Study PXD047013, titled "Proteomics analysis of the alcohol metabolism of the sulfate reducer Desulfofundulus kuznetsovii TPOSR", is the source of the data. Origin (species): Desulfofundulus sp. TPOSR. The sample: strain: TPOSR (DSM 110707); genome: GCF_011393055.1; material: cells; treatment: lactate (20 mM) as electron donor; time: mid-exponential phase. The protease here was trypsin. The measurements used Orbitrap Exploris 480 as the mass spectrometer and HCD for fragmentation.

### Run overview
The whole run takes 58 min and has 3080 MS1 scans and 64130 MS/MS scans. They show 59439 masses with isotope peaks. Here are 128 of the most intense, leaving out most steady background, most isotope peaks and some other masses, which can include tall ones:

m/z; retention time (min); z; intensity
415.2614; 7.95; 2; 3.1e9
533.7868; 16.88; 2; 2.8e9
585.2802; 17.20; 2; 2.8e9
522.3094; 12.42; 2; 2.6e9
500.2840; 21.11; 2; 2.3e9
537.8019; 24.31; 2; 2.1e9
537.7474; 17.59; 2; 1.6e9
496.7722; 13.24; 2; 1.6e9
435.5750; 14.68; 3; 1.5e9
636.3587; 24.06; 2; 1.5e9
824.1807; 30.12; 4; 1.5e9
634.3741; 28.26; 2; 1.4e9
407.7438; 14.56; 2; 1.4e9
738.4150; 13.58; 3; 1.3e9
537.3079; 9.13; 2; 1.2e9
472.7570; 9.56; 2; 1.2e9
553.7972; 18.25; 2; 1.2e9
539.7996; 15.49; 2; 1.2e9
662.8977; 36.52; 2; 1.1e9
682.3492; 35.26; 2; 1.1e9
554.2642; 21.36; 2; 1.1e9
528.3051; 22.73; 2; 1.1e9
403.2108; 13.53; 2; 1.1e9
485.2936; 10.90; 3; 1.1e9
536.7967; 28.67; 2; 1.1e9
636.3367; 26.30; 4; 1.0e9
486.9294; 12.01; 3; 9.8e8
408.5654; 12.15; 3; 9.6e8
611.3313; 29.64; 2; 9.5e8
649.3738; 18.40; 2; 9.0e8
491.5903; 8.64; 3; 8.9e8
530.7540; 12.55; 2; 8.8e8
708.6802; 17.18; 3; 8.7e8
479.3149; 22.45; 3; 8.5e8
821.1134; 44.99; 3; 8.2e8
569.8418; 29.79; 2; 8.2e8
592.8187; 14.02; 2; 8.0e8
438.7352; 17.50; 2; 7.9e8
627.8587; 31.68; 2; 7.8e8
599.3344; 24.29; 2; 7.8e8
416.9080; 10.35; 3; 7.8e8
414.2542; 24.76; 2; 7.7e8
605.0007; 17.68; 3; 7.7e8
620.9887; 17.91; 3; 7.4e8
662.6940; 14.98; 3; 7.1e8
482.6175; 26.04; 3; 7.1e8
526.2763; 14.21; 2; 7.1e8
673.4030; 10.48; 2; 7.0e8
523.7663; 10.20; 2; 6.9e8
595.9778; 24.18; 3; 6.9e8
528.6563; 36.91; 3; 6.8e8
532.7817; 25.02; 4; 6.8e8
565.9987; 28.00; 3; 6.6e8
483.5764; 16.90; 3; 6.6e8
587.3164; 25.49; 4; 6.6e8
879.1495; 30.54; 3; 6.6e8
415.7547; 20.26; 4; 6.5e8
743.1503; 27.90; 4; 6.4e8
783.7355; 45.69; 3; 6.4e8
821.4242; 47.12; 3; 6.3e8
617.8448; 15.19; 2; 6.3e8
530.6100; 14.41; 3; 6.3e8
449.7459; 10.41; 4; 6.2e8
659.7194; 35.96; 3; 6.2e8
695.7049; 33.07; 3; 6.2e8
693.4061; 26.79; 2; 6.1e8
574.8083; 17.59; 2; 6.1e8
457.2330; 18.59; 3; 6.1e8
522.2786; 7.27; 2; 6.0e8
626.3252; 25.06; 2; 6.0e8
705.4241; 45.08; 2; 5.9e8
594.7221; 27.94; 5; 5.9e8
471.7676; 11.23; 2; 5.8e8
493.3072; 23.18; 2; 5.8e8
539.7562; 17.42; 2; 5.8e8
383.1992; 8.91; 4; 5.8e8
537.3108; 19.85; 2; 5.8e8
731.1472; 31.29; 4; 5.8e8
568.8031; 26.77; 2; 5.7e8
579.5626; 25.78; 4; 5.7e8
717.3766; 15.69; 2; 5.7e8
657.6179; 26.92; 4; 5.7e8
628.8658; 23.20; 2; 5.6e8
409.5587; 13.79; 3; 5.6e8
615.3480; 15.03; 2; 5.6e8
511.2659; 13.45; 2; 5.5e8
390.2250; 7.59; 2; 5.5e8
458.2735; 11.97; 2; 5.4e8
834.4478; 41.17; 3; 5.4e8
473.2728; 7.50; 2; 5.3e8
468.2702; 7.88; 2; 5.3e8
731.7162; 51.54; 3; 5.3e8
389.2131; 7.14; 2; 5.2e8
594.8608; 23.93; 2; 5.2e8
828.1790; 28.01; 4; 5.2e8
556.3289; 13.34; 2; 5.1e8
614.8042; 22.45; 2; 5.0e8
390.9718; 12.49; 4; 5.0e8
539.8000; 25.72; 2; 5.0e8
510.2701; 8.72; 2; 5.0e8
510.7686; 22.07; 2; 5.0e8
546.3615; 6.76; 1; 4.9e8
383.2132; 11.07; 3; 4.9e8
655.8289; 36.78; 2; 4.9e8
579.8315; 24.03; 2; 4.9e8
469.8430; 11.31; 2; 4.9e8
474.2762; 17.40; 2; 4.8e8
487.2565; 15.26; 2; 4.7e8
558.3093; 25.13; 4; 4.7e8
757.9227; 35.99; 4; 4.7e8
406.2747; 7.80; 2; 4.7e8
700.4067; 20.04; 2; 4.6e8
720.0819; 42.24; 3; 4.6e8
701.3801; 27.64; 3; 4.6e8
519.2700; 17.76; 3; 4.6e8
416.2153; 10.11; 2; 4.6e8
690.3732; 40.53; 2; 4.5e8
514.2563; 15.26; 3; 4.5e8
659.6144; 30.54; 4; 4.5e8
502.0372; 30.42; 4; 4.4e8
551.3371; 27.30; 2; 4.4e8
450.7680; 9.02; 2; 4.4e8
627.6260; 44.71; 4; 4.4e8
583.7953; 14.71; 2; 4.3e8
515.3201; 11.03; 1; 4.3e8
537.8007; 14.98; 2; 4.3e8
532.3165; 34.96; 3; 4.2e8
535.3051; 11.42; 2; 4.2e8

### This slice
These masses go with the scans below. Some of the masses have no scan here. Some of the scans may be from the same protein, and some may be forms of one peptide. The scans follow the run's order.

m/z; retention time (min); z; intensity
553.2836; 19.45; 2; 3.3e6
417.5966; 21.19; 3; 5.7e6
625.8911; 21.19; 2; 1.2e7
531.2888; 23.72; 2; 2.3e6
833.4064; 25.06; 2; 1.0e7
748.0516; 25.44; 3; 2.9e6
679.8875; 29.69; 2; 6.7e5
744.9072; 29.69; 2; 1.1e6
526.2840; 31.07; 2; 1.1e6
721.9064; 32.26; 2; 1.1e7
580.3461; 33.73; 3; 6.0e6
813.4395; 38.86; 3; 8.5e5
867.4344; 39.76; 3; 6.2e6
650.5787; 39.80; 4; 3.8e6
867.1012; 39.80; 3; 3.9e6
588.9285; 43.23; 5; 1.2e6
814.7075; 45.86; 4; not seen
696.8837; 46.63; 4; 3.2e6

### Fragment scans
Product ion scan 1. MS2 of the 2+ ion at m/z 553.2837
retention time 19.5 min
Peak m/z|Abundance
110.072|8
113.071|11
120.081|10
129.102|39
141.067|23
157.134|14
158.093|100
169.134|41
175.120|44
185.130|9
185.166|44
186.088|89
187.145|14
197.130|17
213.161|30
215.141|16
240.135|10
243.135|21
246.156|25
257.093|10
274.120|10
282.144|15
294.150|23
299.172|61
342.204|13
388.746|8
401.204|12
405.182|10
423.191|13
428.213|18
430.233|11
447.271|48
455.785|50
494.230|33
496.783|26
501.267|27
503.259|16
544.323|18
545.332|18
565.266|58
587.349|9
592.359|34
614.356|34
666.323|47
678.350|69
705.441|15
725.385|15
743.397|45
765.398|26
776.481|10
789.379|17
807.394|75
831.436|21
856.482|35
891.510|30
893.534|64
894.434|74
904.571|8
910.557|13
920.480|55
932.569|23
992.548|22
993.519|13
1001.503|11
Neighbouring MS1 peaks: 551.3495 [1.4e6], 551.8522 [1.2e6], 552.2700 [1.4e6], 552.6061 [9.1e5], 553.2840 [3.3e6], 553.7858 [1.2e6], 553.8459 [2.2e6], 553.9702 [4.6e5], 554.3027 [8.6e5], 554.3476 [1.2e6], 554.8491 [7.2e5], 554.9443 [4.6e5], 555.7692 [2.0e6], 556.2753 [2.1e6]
Peak annotations:
129.102,y1-H2O
158.093,a2
186.088,b2
282.144,b3-NH3
294.150,y2
299.172,b3
405.182,y3-H2O
423.191,y3
428.213,b4
430.233,y4-CH4SO
494.230,y4
501.267,y5-CH4SO
565.266,y5
614.356,y6-CH4SO
678.350,y6
743.397,y7-CH4SO
789.379,y7-H2O
807.394,y7
856.482,y8-CH4SO
920.480,y8
Proposed sequence: NALELAAEM[Oxidation]K (firm, 99%)
From: 1-(5-phosphoribosyl)-5-[(5-phosphoribosylamino)methylideneamino] imidazole-4-carboxamide isomerase (hisA, A0A1M6IUJ5, Desulfofundulus thermosubterraneus)

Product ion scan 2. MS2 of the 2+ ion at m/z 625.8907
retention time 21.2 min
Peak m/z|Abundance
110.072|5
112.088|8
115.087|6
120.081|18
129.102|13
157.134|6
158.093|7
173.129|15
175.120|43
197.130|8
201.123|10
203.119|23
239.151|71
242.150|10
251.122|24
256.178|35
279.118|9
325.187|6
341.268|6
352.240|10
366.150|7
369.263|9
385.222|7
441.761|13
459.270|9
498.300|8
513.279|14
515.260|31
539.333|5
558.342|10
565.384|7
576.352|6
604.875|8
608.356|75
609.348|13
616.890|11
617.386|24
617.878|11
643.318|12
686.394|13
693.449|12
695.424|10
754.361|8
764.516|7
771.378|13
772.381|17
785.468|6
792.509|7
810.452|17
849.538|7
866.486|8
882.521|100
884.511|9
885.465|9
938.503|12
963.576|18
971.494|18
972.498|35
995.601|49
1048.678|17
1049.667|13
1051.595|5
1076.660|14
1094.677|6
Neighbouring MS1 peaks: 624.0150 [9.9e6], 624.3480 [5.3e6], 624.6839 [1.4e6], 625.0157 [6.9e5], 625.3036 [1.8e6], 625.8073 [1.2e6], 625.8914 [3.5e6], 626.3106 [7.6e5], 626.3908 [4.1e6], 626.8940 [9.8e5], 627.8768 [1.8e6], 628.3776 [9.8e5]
Peak annotations:
112.088,R-NH3 immonium
158.093,y1-NH3
175.120,y1
197.130,int. PV
239.151,b2-NH3
256.178,b2
325.187,int. PVQ
341.268,a3
352.240,b3-NH3
369.263,b3
385.222,y4-NH3
441.761,y9(2+)
459.270,y5
498.300,y10(2+)
558.342,y6
565.384,b5
576.352,y11(2+)
616.890,parent-H2O(2+)
617.386,parent-NH3(2+)
686.394,y7
693.449,b6
764.516,a7
785.468,y8
792.509,b7
849.538,b8
882.521,y9
963.576,b10
995.601,y10
1076.660,b11
Proposed sequence: VRIPVQVGGGIR (firm, 99%)
From: 1-(5-phosphoribosyl)-5-[(5-phosphoribosylamino)methylideneamino] imidazole-4-carboxamide isomerase (hisA, A0A1M6IUJ5, Desulfofundulus thermosubterraneus)

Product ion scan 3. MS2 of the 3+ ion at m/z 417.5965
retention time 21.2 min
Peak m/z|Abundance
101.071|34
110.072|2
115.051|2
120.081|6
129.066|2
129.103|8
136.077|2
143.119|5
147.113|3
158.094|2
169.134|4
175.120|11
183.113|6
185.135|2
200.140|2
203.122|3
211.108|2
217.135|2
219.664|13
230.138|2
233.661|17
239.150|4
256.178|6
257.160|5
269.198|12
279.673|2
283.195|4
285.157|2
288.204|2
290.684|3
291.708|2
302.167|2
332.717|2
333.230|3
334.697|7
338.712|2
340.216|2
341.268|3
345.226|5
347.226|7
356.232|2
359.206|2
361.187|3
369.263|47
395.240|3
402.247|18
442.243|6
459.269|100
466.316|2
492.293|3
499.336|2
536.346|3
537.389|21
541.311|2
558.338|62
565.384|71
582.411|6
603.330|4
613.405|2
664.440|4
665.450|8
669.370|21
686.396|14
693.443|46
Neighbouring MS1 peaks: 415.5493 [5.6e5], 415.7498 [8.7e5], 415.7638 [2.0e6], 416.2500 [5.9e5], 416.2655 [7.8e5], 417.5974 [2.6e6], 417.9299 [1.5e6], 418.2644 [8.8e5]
The same neutral mass as scan 2, at another charge and at about the same time. Shared peaks include scan 2's b2, b3, b5, b6, y1, y5, y6 and y7.
Peak annotations:
101.071,Q immonium
115.051,int. GG
158.094,y1-NH3
175.120,y1
185.135,b3(2+)
230.138,y5(2+)
233.661,b4(2+)
239.150,b2-NH3
256.178,b2
279.673,y6(2+)
283.195,b5(2+)
285.157,int. QVG
288.204,y2
338.712,b6-NH3(2+)
341.268,a3
345.226,y3
347.226,b6(2+)
369.263,b3
402.247,y4
442.243,y5-NH3
459.269,y5
466.316,b4
537.389,a5
541.311,y6-NH3
558.338,y6
565.384,b5
665.450,a6
669.370,y7-NH3
686.396,y7
693.443,b6
Proposed sequence: VRIPVQVGGGIR (firm, 99%)
From: 1-(5-phosphoribosyl)-5-[(5-phosphoribosylamino)methylideneamino] imidazole-4-carboxamide isomerase (hisA, A0A1M6IUJ5, Desulfofundulus thermosubterraneus)

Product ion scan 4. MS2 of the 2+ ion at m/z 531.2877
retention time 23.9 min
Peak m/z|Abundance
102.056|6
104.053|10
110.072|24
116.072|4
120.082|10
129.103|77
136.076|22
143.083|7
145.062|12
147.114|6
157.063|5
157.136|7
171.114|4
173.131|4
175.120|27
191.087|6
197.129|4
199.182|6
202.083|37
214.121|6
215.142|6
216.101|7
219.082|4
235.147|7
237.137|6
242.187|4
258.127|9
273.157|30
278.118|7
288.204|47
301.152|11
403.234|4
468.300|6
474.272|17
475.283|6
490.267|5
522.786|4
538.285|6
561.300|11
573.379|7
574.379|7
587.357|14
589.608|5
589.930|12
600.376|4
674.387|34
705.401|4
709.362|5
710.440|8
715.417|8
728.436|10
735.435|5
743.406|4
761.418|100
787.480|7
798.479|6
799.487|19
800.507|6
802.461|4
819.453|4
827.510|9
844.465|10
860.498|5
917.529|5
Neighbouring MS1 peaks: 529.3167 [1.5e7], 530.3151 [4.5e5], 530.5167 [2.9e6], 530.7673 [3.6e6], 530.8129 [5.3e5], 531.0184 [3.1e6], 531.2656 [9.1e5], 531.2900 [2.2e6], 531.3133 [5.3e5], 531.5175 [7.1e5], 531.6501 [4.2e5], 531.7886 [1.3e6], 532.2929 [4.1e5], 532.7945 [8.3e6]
Peak annotations:
145.062,b2
175.120,y1
202.083,b3
214.121,int. GGV
273.157,a4
288.204,y2
301.152,b4
403.234,y3
474.272,y4
587.357,y5
674.387,y6
743.406,y7-H2O
761.418,y7
860.498,y8
Proposed sequence: SGGVSSLADLR (firm, 99%)
From: 1-(5-phosphoribosyl)-5-[(5-phosphoribosylamino)methylideneamino] imidazole-4-carboxamide isomerase (hisA, A0A1M6IUJ5, Desulfofundulus thermosubterraneus)

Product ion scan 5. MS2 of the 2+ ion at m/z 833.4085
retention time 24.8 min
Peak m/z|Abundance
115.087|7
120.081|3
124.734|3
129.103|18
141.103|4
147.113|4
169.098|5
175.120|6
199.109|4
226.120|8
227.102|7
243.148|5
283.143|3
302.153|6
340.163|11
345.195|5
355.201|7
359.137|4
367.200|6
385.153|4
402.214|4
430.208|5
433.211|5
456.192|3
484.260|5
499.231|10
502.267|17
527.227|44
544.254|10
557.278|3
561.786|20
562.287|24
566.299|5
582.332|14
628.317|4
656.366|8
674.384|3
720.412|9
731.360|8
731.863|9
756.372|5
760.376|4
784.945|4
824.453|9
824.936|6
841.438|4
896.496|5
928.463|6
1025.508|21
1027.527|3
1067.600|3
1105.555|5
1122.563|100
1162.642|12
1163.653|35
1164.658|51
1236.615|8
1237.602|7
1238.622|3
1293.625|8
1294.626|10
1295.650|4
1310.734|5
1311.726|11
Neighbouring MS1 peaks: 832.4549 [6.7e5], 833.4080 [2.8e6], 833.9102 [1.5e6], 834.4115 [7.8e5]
Peak annotations:
120.081,F immonium
129.103,y1-H2O
147.113,y1
226.120,int. GPA
283.143,int. GPAG
302.153,b3
340.163,int. PAGN
367.200,y3
402.214,a5
430.208,b5
527.227,b6-NH3
544.254,b6
557.278,int. PPSFQ
561.786,y10(2+)
562.287,y10(2+) iso1
566.299,y5
628.317,int. PPSFQA
731.360,y14(2+)
731.863,y14(2+) iso1
928.463,y8
1025.508,y9
1122.563,y10
1236.615,y11
1293.625,y12
1294.626,y12 iso1
Proposed sequence: FGPAGNPPSFQAQGYK (firm, 99%)
From: Deoxyribonuclease-4 (SAMN02745219_03045, A0A1M6L4C7, Desulfofundulus thermosubterraneus)

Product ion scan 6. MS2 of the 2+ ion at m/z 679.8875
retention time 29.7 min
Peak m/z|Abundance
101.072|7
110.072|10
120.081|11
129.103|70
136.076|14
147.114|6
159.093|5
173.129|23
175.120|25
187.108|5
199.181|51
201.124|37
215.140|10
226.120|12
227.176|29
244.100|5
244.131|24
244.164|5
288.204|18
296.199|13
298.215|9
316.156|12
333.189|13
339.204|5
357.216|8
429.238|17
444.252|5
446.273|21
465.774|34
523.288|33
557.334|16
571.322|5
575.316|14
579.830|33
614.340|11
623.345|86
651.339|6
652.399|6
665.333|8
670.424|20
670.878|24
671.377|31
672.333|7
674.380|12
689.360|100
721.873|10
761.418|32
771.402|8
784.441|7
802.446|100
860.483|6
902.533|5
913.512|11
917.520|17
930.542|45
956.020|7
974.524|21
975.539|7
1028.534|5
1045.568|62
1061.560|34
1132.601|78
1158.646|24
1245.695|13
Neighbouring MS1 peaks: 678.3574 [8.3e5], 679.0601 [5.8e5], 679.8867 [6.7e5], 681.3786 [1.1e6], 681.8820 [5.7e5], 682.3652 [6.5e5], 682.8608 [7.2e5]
Against scan 4, this peptide measures about 297.20 Da heavier. The peaks in common include that scan's y1, y2, y6, y7 and y8.
Peak annotations:
175.120,y1
199.181,a2
226.120,int. GVS-H2O
227.176,b2
244.131,int. GVS
288.204,y2
298.215,b3
614.340,y13-H2O(2+)
623.345,y13(2+)
670.878,parent-H2O(2+)
671.377,parent-NH3(2+)
674.380,y6
761.418,y7
860.483,y8
917.520,y9
974.524,y10
1061.560,y11
1132.601,y12
1245.695,y13
Proposed sequence: IIASGGVSSLADLR (firm, 99%)
From: 1-(5-phosphoribosyl)-5-[(5-phosphoribosylamino)methylideneamino] imidazole-4-carboxamide isomerase (hisA, A0A1M6IUJ5, Desulfofundulus thermosubterraneus)

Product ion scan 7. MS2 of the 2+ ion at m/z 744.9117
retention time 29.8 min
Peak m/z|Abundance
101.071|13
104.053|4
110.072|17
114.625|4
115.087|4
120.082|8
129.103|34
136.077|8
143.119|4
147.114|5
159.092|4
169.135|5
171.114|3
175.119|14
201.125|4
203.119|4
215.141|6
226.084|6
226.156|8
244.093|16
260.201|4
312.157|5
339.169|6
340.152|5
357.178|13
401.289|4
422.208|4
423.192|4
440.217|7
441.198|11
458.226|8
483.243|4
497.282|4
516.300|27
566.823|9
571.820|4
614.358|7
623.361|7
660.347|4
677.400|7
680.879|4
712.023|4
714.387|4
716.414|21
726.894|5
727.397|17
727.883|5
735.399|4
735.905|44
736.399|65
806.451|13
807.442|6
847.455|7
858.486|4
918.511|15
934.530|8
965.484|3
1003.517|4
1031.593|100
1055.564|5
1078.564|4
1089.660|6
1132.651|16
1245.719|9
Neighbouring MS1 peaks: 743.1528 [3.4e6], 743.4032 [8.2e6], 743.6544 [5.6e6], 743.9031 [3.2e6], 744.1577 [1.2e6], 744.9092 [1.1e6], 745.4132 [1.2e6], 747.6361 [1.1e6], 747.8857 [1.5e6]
Peak annotations:
101.071,a1
120.082,F immonium
175.119,y1
215.141,int. LT
226.084,b2-H2O
226.156,int. PK
244.093,b2
339.169,b3-H2O
340.152,b3-NH3
357.178,b3
401.289,y3
440.217,b4-H2O
441.198,b4-NH3
458.226,b4
516.300,y8(2+)
566.823,y9(2+)
614.358,y10-H2O(2+)
623.361,y10(2+)
677.400,y5
680.879,y11(2+)
735.905,parent-H2O(2+)
736.399,parent-NH3(2+)
806.451,y6
934.530,y7
1031.593,y8
1132.651,y9
1245.719,y10
Proposed sequence: QDLTPKEFELLR (firm, 99%)
From: Stage 0 sporulation protein A homolog (SAMN02745219_00660, A0A1M6CG43, Desulfofundulus thermosubterraneus)

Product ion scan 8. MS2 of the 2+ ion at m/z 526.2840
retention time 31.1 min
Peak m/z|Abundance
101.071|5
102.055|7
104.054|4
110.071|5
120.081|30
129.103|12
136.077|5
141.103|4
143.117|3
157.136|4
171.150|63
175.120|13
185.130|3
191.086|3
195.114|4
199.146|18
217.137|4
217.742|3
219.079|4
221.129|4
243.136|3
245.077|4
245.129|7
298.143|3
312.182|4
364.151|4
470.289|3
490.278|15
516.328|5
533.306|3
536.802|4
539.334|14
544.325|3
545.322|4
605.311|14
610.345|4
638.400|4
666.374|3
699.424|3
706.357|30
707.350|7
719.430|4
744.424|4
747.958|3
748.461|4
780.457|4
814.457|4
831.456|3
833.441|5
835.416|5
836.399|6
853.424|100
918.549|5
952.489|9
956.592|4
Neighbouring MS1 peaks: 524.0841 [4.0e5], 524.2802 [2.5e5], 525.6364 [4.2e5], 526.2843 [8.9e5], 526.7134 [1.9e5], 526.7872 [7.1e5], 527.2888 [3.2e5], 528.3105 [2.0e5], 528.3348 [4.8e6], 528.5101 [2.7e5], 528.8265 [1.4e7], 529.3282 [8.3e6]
Peak annotations:
120.081,F immonium
171.150,a2
175.120,y1
199.146,b2
364.151,int. FTD
490.278,y3
605.311,y4
706.357,y5
835.416,y6-H2O
836.399,y6-NH3
853.424,y6
952.489,y7
Proposed sequence: VVFTDIW[Oxidation]R (fair, 75%)
From: 1-(5-phosphoribosyl)-5-[(5-phosphoribosylamino)methylideneamino] imidazole-4-carboxamide isomerase (hisA, A0A1M6IUJ5, Desulfofundulus thermosubterraneus), if the peptide is right

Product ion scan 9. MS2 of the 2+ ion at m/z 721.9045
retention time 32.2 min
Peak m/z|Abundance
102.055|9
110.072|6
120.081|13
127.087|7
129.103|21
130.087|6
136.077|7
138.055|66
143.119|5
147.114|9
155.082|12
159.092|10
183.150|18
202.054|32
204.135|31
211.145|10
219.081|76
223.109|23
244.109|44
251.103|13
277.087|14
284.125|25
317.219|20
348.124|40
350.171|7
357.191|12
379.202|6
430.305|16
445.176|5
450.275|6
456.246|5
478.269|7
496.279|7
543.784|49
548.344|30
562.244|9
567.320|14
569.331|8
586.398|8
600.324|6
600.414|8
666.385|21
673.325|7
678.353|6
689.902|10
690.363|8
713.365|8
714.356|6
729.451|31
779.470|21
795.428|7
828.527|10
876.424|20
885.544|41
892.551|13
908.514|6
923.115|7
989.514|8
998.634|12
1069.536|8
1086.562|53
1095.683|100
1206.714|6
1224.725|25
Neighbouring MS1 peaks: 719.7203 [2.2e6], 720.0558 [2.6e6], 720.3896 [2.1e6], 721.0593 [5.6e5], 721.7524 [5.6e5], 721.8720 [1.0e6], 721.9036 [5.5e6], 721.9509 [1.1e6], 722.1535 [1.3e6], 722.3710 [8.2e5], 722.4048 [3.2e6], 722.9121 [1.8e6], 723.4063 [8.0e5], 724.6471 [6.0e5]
Peak annotations:
102.055,E immonium
129.103,y1-H2O
130.087,y1-NH3
147.114,y1
155.082,b2-CH4SO
183.150,int. PL-CO
204.135,y2
211.145,int. PL
219.081,b2
277.087,int. M[Oxidation]E
284.125,b3-CH4SO
317.219,y3
348.124,b3
430.305,y4
445.176,b4
496.279,int. PLGVE
548.344,y11(2+)
567.320,int. PLGVEA
600.414,y6
689.902,parent-CH4SO(2+)
714.356,b7
729.451,y7
828.527,y8
885.544,y9
998.634,y10
1095.683,y11
1206.714,y12-H2O
1224.725,y12
Proposed sequence: AM[Oxidation]EPLGVEAVIIGK (firm, 99%)
From: 1-(5-phosphoribosyl)-5-[(5-phosphoribosylamino)methylideneamino] imidazole-4-carboxamide isomerase (hisA, A0A1M6IUJ5, Desulfofundulus thermosubterraneus)
Apparently also in the isolation window: WGLPIWKDENGK, charge 2, m/z 721.88; its peaks: b2 244.109, b3 357.191, y7 876.424, y8 989.514, y9 1086.562

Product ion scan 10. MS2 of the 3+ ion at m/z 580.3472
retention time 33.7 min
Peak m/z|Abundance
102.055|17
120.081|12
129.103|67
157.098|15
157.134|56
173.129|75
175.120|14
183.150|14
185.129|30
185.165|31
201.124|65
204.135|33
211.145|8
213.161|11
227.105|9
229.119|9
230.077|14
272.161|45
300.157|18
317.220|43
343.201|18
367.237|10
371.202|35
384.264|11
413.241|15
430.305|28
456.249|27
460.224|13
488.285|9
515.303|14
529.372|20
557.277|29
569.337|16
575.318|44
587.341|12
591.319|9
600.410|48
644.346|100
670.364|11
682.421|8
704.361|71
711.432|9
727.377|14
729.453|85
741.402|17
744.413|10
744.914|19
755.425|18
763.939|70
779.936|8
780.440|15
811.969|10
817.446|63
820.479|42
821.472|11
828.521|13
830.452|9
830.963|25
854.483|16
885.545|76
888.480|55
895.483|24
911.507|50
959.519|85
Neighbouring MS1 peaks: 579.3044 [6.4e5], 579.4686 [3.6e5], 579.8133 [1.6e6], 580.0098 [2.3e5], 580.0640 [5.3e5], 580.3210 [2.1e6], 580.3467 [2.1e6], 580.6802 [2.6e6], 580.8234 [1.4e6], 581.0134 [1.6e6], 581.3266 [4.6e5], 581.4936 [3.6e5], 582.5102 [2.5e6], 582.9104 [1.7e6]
Compared with scan 9, the neutral mass is about 296.23 Da heavier. Shared peaks include scan 9's y2, y3, y4, y6, y7, y8 and y9. Moved by the same mass: that scan's b2 to 515.303 (b5 here), b3 to 644.346 (b6 here), b4 to 741.402 (b7 here).
Peak annotations:
102.055,E immonium
129.103,y1-H2O
157.134,a2
185.129,b2
204.135,y2
300.157,int. VEA
317.220,y3
367.237,b4-NH3
371.202,b7(2+)
384.264,b4
413.241,int. EAVI
430.305,y4
460.224,int. KAME
515.303,b5
529.372,y5
600.410,y6
644.346,b6
729.453,y7
741.402,b7
828.521,y8
854.483,b8
885.545,y9
911.507,b9
Proposed sequence: ALKAMEPLGVEAVIIGK (firm, 99%)
From: 1-(5-phosphoribosyl)-5-[(5-phosphoribosylamino)methylideneamino] imidazole-4-carboxamide isomerase (hisA, A0A1M6IUJ5, Desulfofundulus thermosubterraneus)

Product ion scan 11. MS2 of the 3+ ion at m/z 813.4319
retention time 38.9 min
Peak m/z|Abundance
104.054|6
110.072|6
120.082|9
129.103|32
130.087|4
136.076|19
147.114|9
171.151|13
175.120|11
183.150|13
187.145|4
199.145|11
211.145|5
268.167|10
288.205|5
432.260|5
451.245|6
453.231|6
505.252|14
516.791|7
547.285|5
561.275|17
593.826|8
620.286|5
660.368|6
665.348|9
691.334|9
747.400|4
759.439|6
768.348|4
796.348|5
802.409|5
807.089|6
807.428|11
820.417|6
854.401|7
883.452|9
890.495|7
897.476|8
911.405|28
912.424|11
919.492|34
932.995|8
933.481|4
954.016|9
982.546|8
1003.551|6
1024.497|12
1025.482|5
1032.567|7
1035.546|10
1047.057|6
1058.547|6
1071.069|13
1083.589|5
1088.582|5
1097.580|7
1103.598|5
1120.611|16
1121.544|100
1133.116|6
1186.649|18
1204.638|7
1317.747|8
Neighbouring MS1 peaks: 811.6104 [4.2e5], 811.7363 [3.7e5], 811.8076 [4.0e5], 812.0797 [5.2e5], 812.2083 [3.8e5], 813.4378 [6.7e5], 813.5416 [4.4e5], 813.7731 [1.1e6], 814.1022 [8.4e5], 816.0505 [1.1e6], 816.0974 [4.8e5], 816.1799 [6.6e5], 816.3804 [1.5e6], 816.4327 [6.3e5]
Peak annotations:
120.082,F immonium
136.076,Y immonium
175.120,y1
183.150,int. LP-CO
211.145,int. LP
268.167,int. PLG
451.245,b9-H2O(2+)
505.252,y4
516.791,b10(2+)
561.275,y10(2+)
593.826,b12-H2O(2+)
620.286,y5
802.409,b8-H2O
807.428,parent-H2O(3+)
820.417,b8
911.405,y8
919.492,b9
1024.497,y9
1032.567,b10
1103.598,b11
1121.544,y10
1186.649,b12-H2O
1317.747,b13
Proposed sequence: KFTTTGPSVIATLPLGYADGWSR (firm, 99%)
From: Alanine racemase (SAMN02745219_00488, A0A1M6BRM0, Desulfofundulus thermosubterraneus)

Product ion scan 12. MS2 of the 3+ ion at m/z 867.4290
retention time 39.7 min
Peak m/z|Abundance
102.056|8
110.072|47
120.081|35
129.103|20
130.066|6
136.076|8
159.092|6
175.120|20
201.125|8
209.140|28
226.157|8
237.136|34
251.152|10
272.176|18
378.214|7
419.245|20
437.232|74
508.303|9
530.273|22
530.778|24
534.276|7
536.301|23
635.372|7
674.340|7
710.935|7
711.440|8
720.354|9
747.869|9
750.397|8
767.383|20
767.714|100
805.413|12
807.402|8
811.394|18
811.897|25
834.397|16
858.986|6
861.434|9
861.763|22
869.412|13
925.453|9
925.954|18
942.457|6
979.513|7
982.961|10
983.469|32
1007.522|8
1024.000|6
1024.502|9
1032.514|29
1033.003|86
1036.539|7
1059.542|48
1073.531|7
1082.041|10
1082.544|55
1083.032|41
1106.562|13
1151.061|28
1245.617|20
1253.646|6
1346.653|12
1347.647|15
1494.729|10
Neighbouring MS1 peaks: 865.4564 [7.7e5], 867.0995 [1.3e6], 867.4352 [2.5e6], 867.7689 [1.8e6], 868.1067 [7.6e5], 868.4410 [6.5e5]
Peak annotations: none
Proposed sequence: unidentified

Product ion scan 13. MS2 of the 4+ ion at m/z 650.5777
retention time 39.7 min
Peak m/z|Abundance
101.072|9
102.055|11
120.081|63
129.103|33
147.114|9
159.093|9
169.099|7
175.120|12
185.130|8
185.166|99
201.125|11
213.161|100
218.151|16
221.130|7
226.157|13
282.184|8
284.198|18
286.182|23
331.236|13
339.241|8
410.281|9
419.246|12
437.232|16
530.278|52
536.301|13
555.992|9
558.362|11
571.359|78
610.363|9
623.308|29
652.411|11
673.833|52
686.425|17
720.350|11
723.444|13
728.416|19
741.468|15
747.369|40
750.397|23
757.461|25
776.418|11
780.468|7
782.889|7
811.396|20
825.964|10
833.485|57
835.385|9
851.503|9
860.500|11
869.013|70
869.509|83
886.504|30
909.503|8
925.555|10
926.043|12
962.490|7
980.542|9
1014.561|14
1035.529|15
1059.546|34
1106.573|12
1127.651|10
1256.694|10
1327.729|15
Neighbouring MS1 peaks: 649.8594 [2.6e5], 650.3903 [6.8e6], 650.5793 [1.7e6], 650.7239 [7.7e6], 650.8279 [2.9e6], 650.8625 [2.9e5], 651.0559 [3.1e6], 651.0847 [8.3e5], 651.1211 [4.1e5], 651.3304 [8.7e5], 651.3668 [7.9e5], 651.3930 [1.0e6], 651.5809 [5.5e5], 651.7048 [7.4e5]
Peak annotations:
102.055,E immonium
120.081,F immonium
159.093,W immonium
175.120,y1
419.246,y3
437.232,b3
530.278,y8(2+)
536.301,b4
623.308,y10(2+)
673.833,y11(2+)
720.350,y5
747.369,y12(2+)
750.397,b6
782.889,y13(2+)
811.396,y14(2+)
962.490,y7
1035.529,b9
1059.546,y8
1106.573,b10
Proposed sequence: WLHVVDLDGAFTGEPKNWDMIR (firm, 99%)
From: 1-(5-phosphoribosyl)-5-[(5-phosphoribosylamino)methylideneamino] imidazole-4-carboxamide isomerase (hisA, A0A1M6IUJ5, Desulfofundulus thermosubterraneus)

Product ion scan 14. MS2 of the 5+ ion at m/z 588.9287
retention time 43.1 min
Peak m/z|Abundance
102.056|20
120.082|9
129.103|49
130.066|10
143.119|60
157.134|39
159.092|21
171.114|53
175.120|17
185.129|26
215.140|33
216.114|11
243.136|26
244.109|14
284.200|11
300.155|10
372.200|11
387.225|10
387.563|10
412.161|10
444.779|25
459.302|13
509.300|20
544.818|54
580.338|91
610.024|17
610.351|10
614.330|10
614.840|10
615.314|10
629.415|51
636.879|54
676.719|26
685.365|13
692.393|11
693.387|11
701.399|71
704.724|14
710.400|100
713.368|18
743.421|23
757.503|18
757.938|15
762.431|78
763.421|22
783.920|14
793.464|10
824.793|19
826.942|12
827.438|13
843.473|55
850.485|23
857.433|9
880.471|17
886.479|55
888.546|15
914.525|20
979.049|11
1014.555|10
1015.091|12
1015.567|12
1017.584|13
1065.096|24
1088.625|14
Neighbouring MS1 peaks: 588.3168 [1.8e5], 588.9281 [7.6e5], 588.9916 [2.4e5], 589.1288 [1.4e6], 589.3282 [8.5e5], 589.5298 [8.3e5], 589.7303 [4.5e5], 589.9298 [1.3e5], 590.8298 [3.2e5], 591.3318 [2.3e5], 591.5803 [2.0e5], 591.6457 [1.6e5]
Peak annotations:
102.056,E immonium
143.119,a2
157.134,int. AI-CO
159.092,W immonium
171.114,b2
175.120,y1
185.129,int. AI
215.140,int. IE-CO
216.114,int. GW-CO
243.136,int. IE
244.109,int. GW
284.200,b3
300.155,int. IEG
387.225,y11(3+)
387.563,y11(3+) iso1
444.779,y8(2+)
459.302,y4
509.300,y9(2+)
544.818,y10(2+)
580.338,y11(2+)
610.024,y17(3+)
629.415,y6
636.879,y12(2+)
676.719,y19(3+)
692.393,y13-H2O(2+)
701.399,y13(2+)
710.400,y20(3+)
713.368,b7
743.421,y21(3+)
757.503,y7
757.938,y14(2+)
762.431,y22(3+)
793.464,y15(2+)
843.473,y24(3+)
850.485,y16(2+)
886.479,y25(3+)
888.546,y8
914.525,y17(2+)
979.049,y18(2+)
1017.584,y9
1065.096,y20(2+)
1088.625,y10
Proposed sequence: VAIEGWGVTAEKNALELAAEMKGLGVKR (firm, 99%)
From: 1-(5-phosphoribosyl)-5-[(5-phosphoribosylamino)methylideneamino] imidazole-4-carboxamide isomerase (hisA, A0A1M6IUJ5, Desulfofundulus thermosubterraneus)

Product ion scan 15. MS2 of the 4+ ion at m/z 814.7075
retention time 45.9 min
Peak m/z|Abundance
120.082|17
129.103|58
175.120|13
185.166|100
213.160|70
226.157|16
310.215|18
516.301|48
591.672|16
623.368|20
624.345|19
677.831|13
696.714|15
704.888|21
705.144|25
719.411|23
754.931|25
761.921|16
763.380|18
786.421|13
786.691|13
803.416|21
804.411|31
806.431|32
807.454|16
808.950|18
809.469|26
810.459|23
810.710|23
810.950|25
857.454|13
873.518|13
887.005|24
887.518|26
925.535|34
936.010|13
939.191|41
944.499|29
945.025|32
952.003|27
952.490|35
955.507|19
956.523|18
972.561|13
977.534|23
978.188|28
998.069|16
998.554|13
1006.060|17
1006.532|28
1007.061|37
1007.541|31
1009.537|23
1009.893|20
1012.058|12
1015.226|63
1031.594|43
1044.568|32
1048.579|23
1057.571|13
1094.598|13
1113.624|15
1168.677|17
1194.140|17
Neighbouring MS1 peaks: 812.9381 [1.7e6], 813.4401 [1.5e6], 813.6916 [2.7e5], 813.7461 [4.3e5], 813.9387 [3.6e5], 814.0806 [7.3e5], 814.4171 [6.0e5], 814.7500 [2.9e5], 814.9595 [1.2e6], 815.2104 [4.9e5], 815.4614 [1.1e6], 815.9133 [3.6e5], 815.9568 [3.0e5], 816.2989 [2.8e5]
Relative to scan 7, the neutral mass is about 1766.99 Da heavier. The peaks in common include scan 7's y1, y8, y8(2+) and y10(2+).
Peak annotations:
120.082,F immonium
175.120,y1
185.166,a2
213.160,b2
226.157,int. PK
516.301,y8(2+)
591.672,y15(3+)
623.368,y10(2+)
696.714,y18(3+)
761.921,b14-H2O(2+)
806.431,y6
808.950,y13(2+)
809.469,b7
810.459,parent-NH3(4+)
810.710,parent-NH3(4+) iso1
887.005,y15(2+)
936.010,y16-NH3(2+)
939.191,y24(3+)
956.523,b8
977.534,y25(3+)
1006.060,b18(2+)
1015.226,y26(3+)
1031.594,y8
1044.568,y18(2+)
1168.677,b10
Proposed sequence: LVIDPDRFLVTVDGVKQDLTPKEFELLR (good, 90%)
From: Stage 0 sporulation protein A homolog (SAMN02745219_00660, A0A1M6CG43, Desulfofundulus thermosubterraneus)

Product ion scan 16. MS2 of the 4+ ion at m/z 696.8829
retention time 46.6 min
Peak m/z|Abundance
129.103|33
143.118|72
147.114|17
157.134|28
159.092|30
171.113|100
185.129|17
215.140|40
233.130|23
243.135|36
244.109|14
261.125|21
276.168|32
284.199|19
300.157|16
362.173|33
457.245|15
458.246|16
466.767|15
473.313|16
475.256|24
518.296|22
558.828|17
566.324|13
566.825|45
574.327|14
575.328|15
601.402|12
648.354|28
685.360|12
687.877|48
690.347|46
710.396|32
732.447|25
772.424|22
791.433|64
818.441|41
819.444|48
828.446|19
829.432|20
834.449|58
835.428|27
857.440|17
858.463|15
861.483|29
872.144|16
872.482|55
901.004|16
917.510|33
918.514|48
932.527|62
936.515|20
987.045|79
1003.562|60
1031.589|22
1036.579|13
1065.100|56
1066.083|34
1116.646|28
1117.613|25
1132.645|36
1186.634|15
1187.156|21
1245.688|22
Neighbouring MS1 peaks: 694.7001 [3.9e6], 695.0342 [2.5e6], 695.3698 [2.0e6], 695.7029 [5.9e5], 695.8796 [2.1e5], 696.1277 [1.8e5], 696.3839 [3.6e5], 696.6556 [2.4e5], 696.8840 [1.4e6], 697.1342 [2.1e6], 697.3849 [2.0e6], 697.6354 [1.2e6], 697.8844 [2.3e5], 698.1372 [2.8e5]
Compared with scan 14, the neutral mass is about 156.10 Da lighter. The peaks in common include that scan's b2 and b3. Shifted by that mass: that scan's y6 to 473.313 (y5 here), y7 to 601.402 (y6 here), y8 to 732.447 (y7 here), y9 to 861.483 (y8 here), y10 to 932.527 (y9 here).
Peak annotations:
129.103,y1-H2O
143.118,a2
147.114,y1
157.134,int. AI-CO
159.092,W immonium
171.113,b2
185.129,int. AI
215.140,int. IE-CO
243.135,int. IE
244.109,int. GW
284.199,b3
300.157,int. IEG
458.246,y9-NH3(2+)
466.767,y9(2+)
473.313,y5
558.828,y11(2+)
601.402,y6
710.396,y21(3+)
732.447,y7
772.424,y15(2+)
791.433,y23(3+)
834.449,y24(3+)
861.483,y8
872.144,y25(3+)
901.004,y17(2+)
932.527,y9
936.515,y18(2+)
987.045,y19(2+)
1003.562,y10
1036.579,y20(2+)
1065.100,y21(2+)
1116.646,y11
1186.634,y23(2+)
1245.688,y12
Proposed sequence: VAIEGWGVTAEKNALELAAEMKGLGVK (firm, 99%)
From: 1-(5-phosphoribosyl)-5-[(5-phosphoribosylamino)methylideneamino] imidazole-4-carboxamide isomerase (hisA, A0A1M6IUJ5, Desulfofundulus thermosubterraneus)

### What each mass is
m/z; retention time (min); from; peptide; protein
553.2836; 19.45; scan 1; NALELAAEM[Oxidation]K; hisA
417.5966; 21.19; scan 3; VRIPVQVGGGIR; hisA
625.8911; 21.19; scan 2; VRIPVQVGGGIR; hisA
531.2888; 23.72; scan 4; SGGVSSLADLR; hisA
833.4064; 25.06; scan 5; FGPAGNPPSFQAQGYK; Deoxyribonuclease-4 (A0A1M6L4C7)
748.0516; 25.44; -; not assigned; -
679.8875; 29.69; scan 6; IIASGGVSSLADLR; hisA
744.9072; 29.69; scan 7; QDLTPKEFELLR; Stage 0 sporulation protein A homolog (A0A1M6CG43)
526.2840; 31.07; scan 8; VVFTDIW[Oxidation]R (uncertain); hisA, if the peptide is right
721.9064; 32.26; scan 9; AM[Oxidation]EPLGVEAVIIGK; hisA
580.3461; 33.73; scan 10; ALKAMEPLGVEAVIIGK; hisA
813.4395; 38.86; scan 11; KFTTTGPSVIATLPLGYADGWSR; Alanine racemase (A0A1M6BRM0)
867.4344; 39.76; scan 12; not assigned; -
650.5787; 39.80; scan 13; WLHVVDLDGAFTGEPKNWDMIR; hisA
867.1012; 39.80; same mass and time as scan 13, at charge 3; WLHVVDLDGAFTGEPKNWDMIR; hisA
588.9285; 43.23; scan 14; VAIEGWGVTAEKNALELAAEMKGLGVKR; hisA
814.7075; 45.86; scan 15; LVIDPDRFLVTVDGVKQDLTPKEFELLR; Stage 0 sporulation protein A homolog (A0A1M6CG43)
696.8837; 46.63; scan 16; VAIEGWGVTAEKNALELAAEMKGLGVK; hisA

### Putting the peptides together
- Scans 1, 2, 3, 4, 6, 9, 10, 13, 14 and 16: 9 peptides of 1-(5-phosphoribosyl)-5-[(5-phosphoribosylamino)methylideneamino] imidazole-4-carboxamide isomerase (hisA, A0A1M6IUJ5, Desulfofundulus thermosubterraneus). These scans cover residues 46-67, 73-84, 135-162 and 193-223 of its 248 residues. Scan 8 may belong here too.
- Scans 7 and 15: 2 peptides of Stage 0 sporulation protein A homolog (SAMN02745219_00660, A0A1M6CG43, Desulfofundulus thermosubterraneus). These scans cover residues 143-170 of its 236 residues.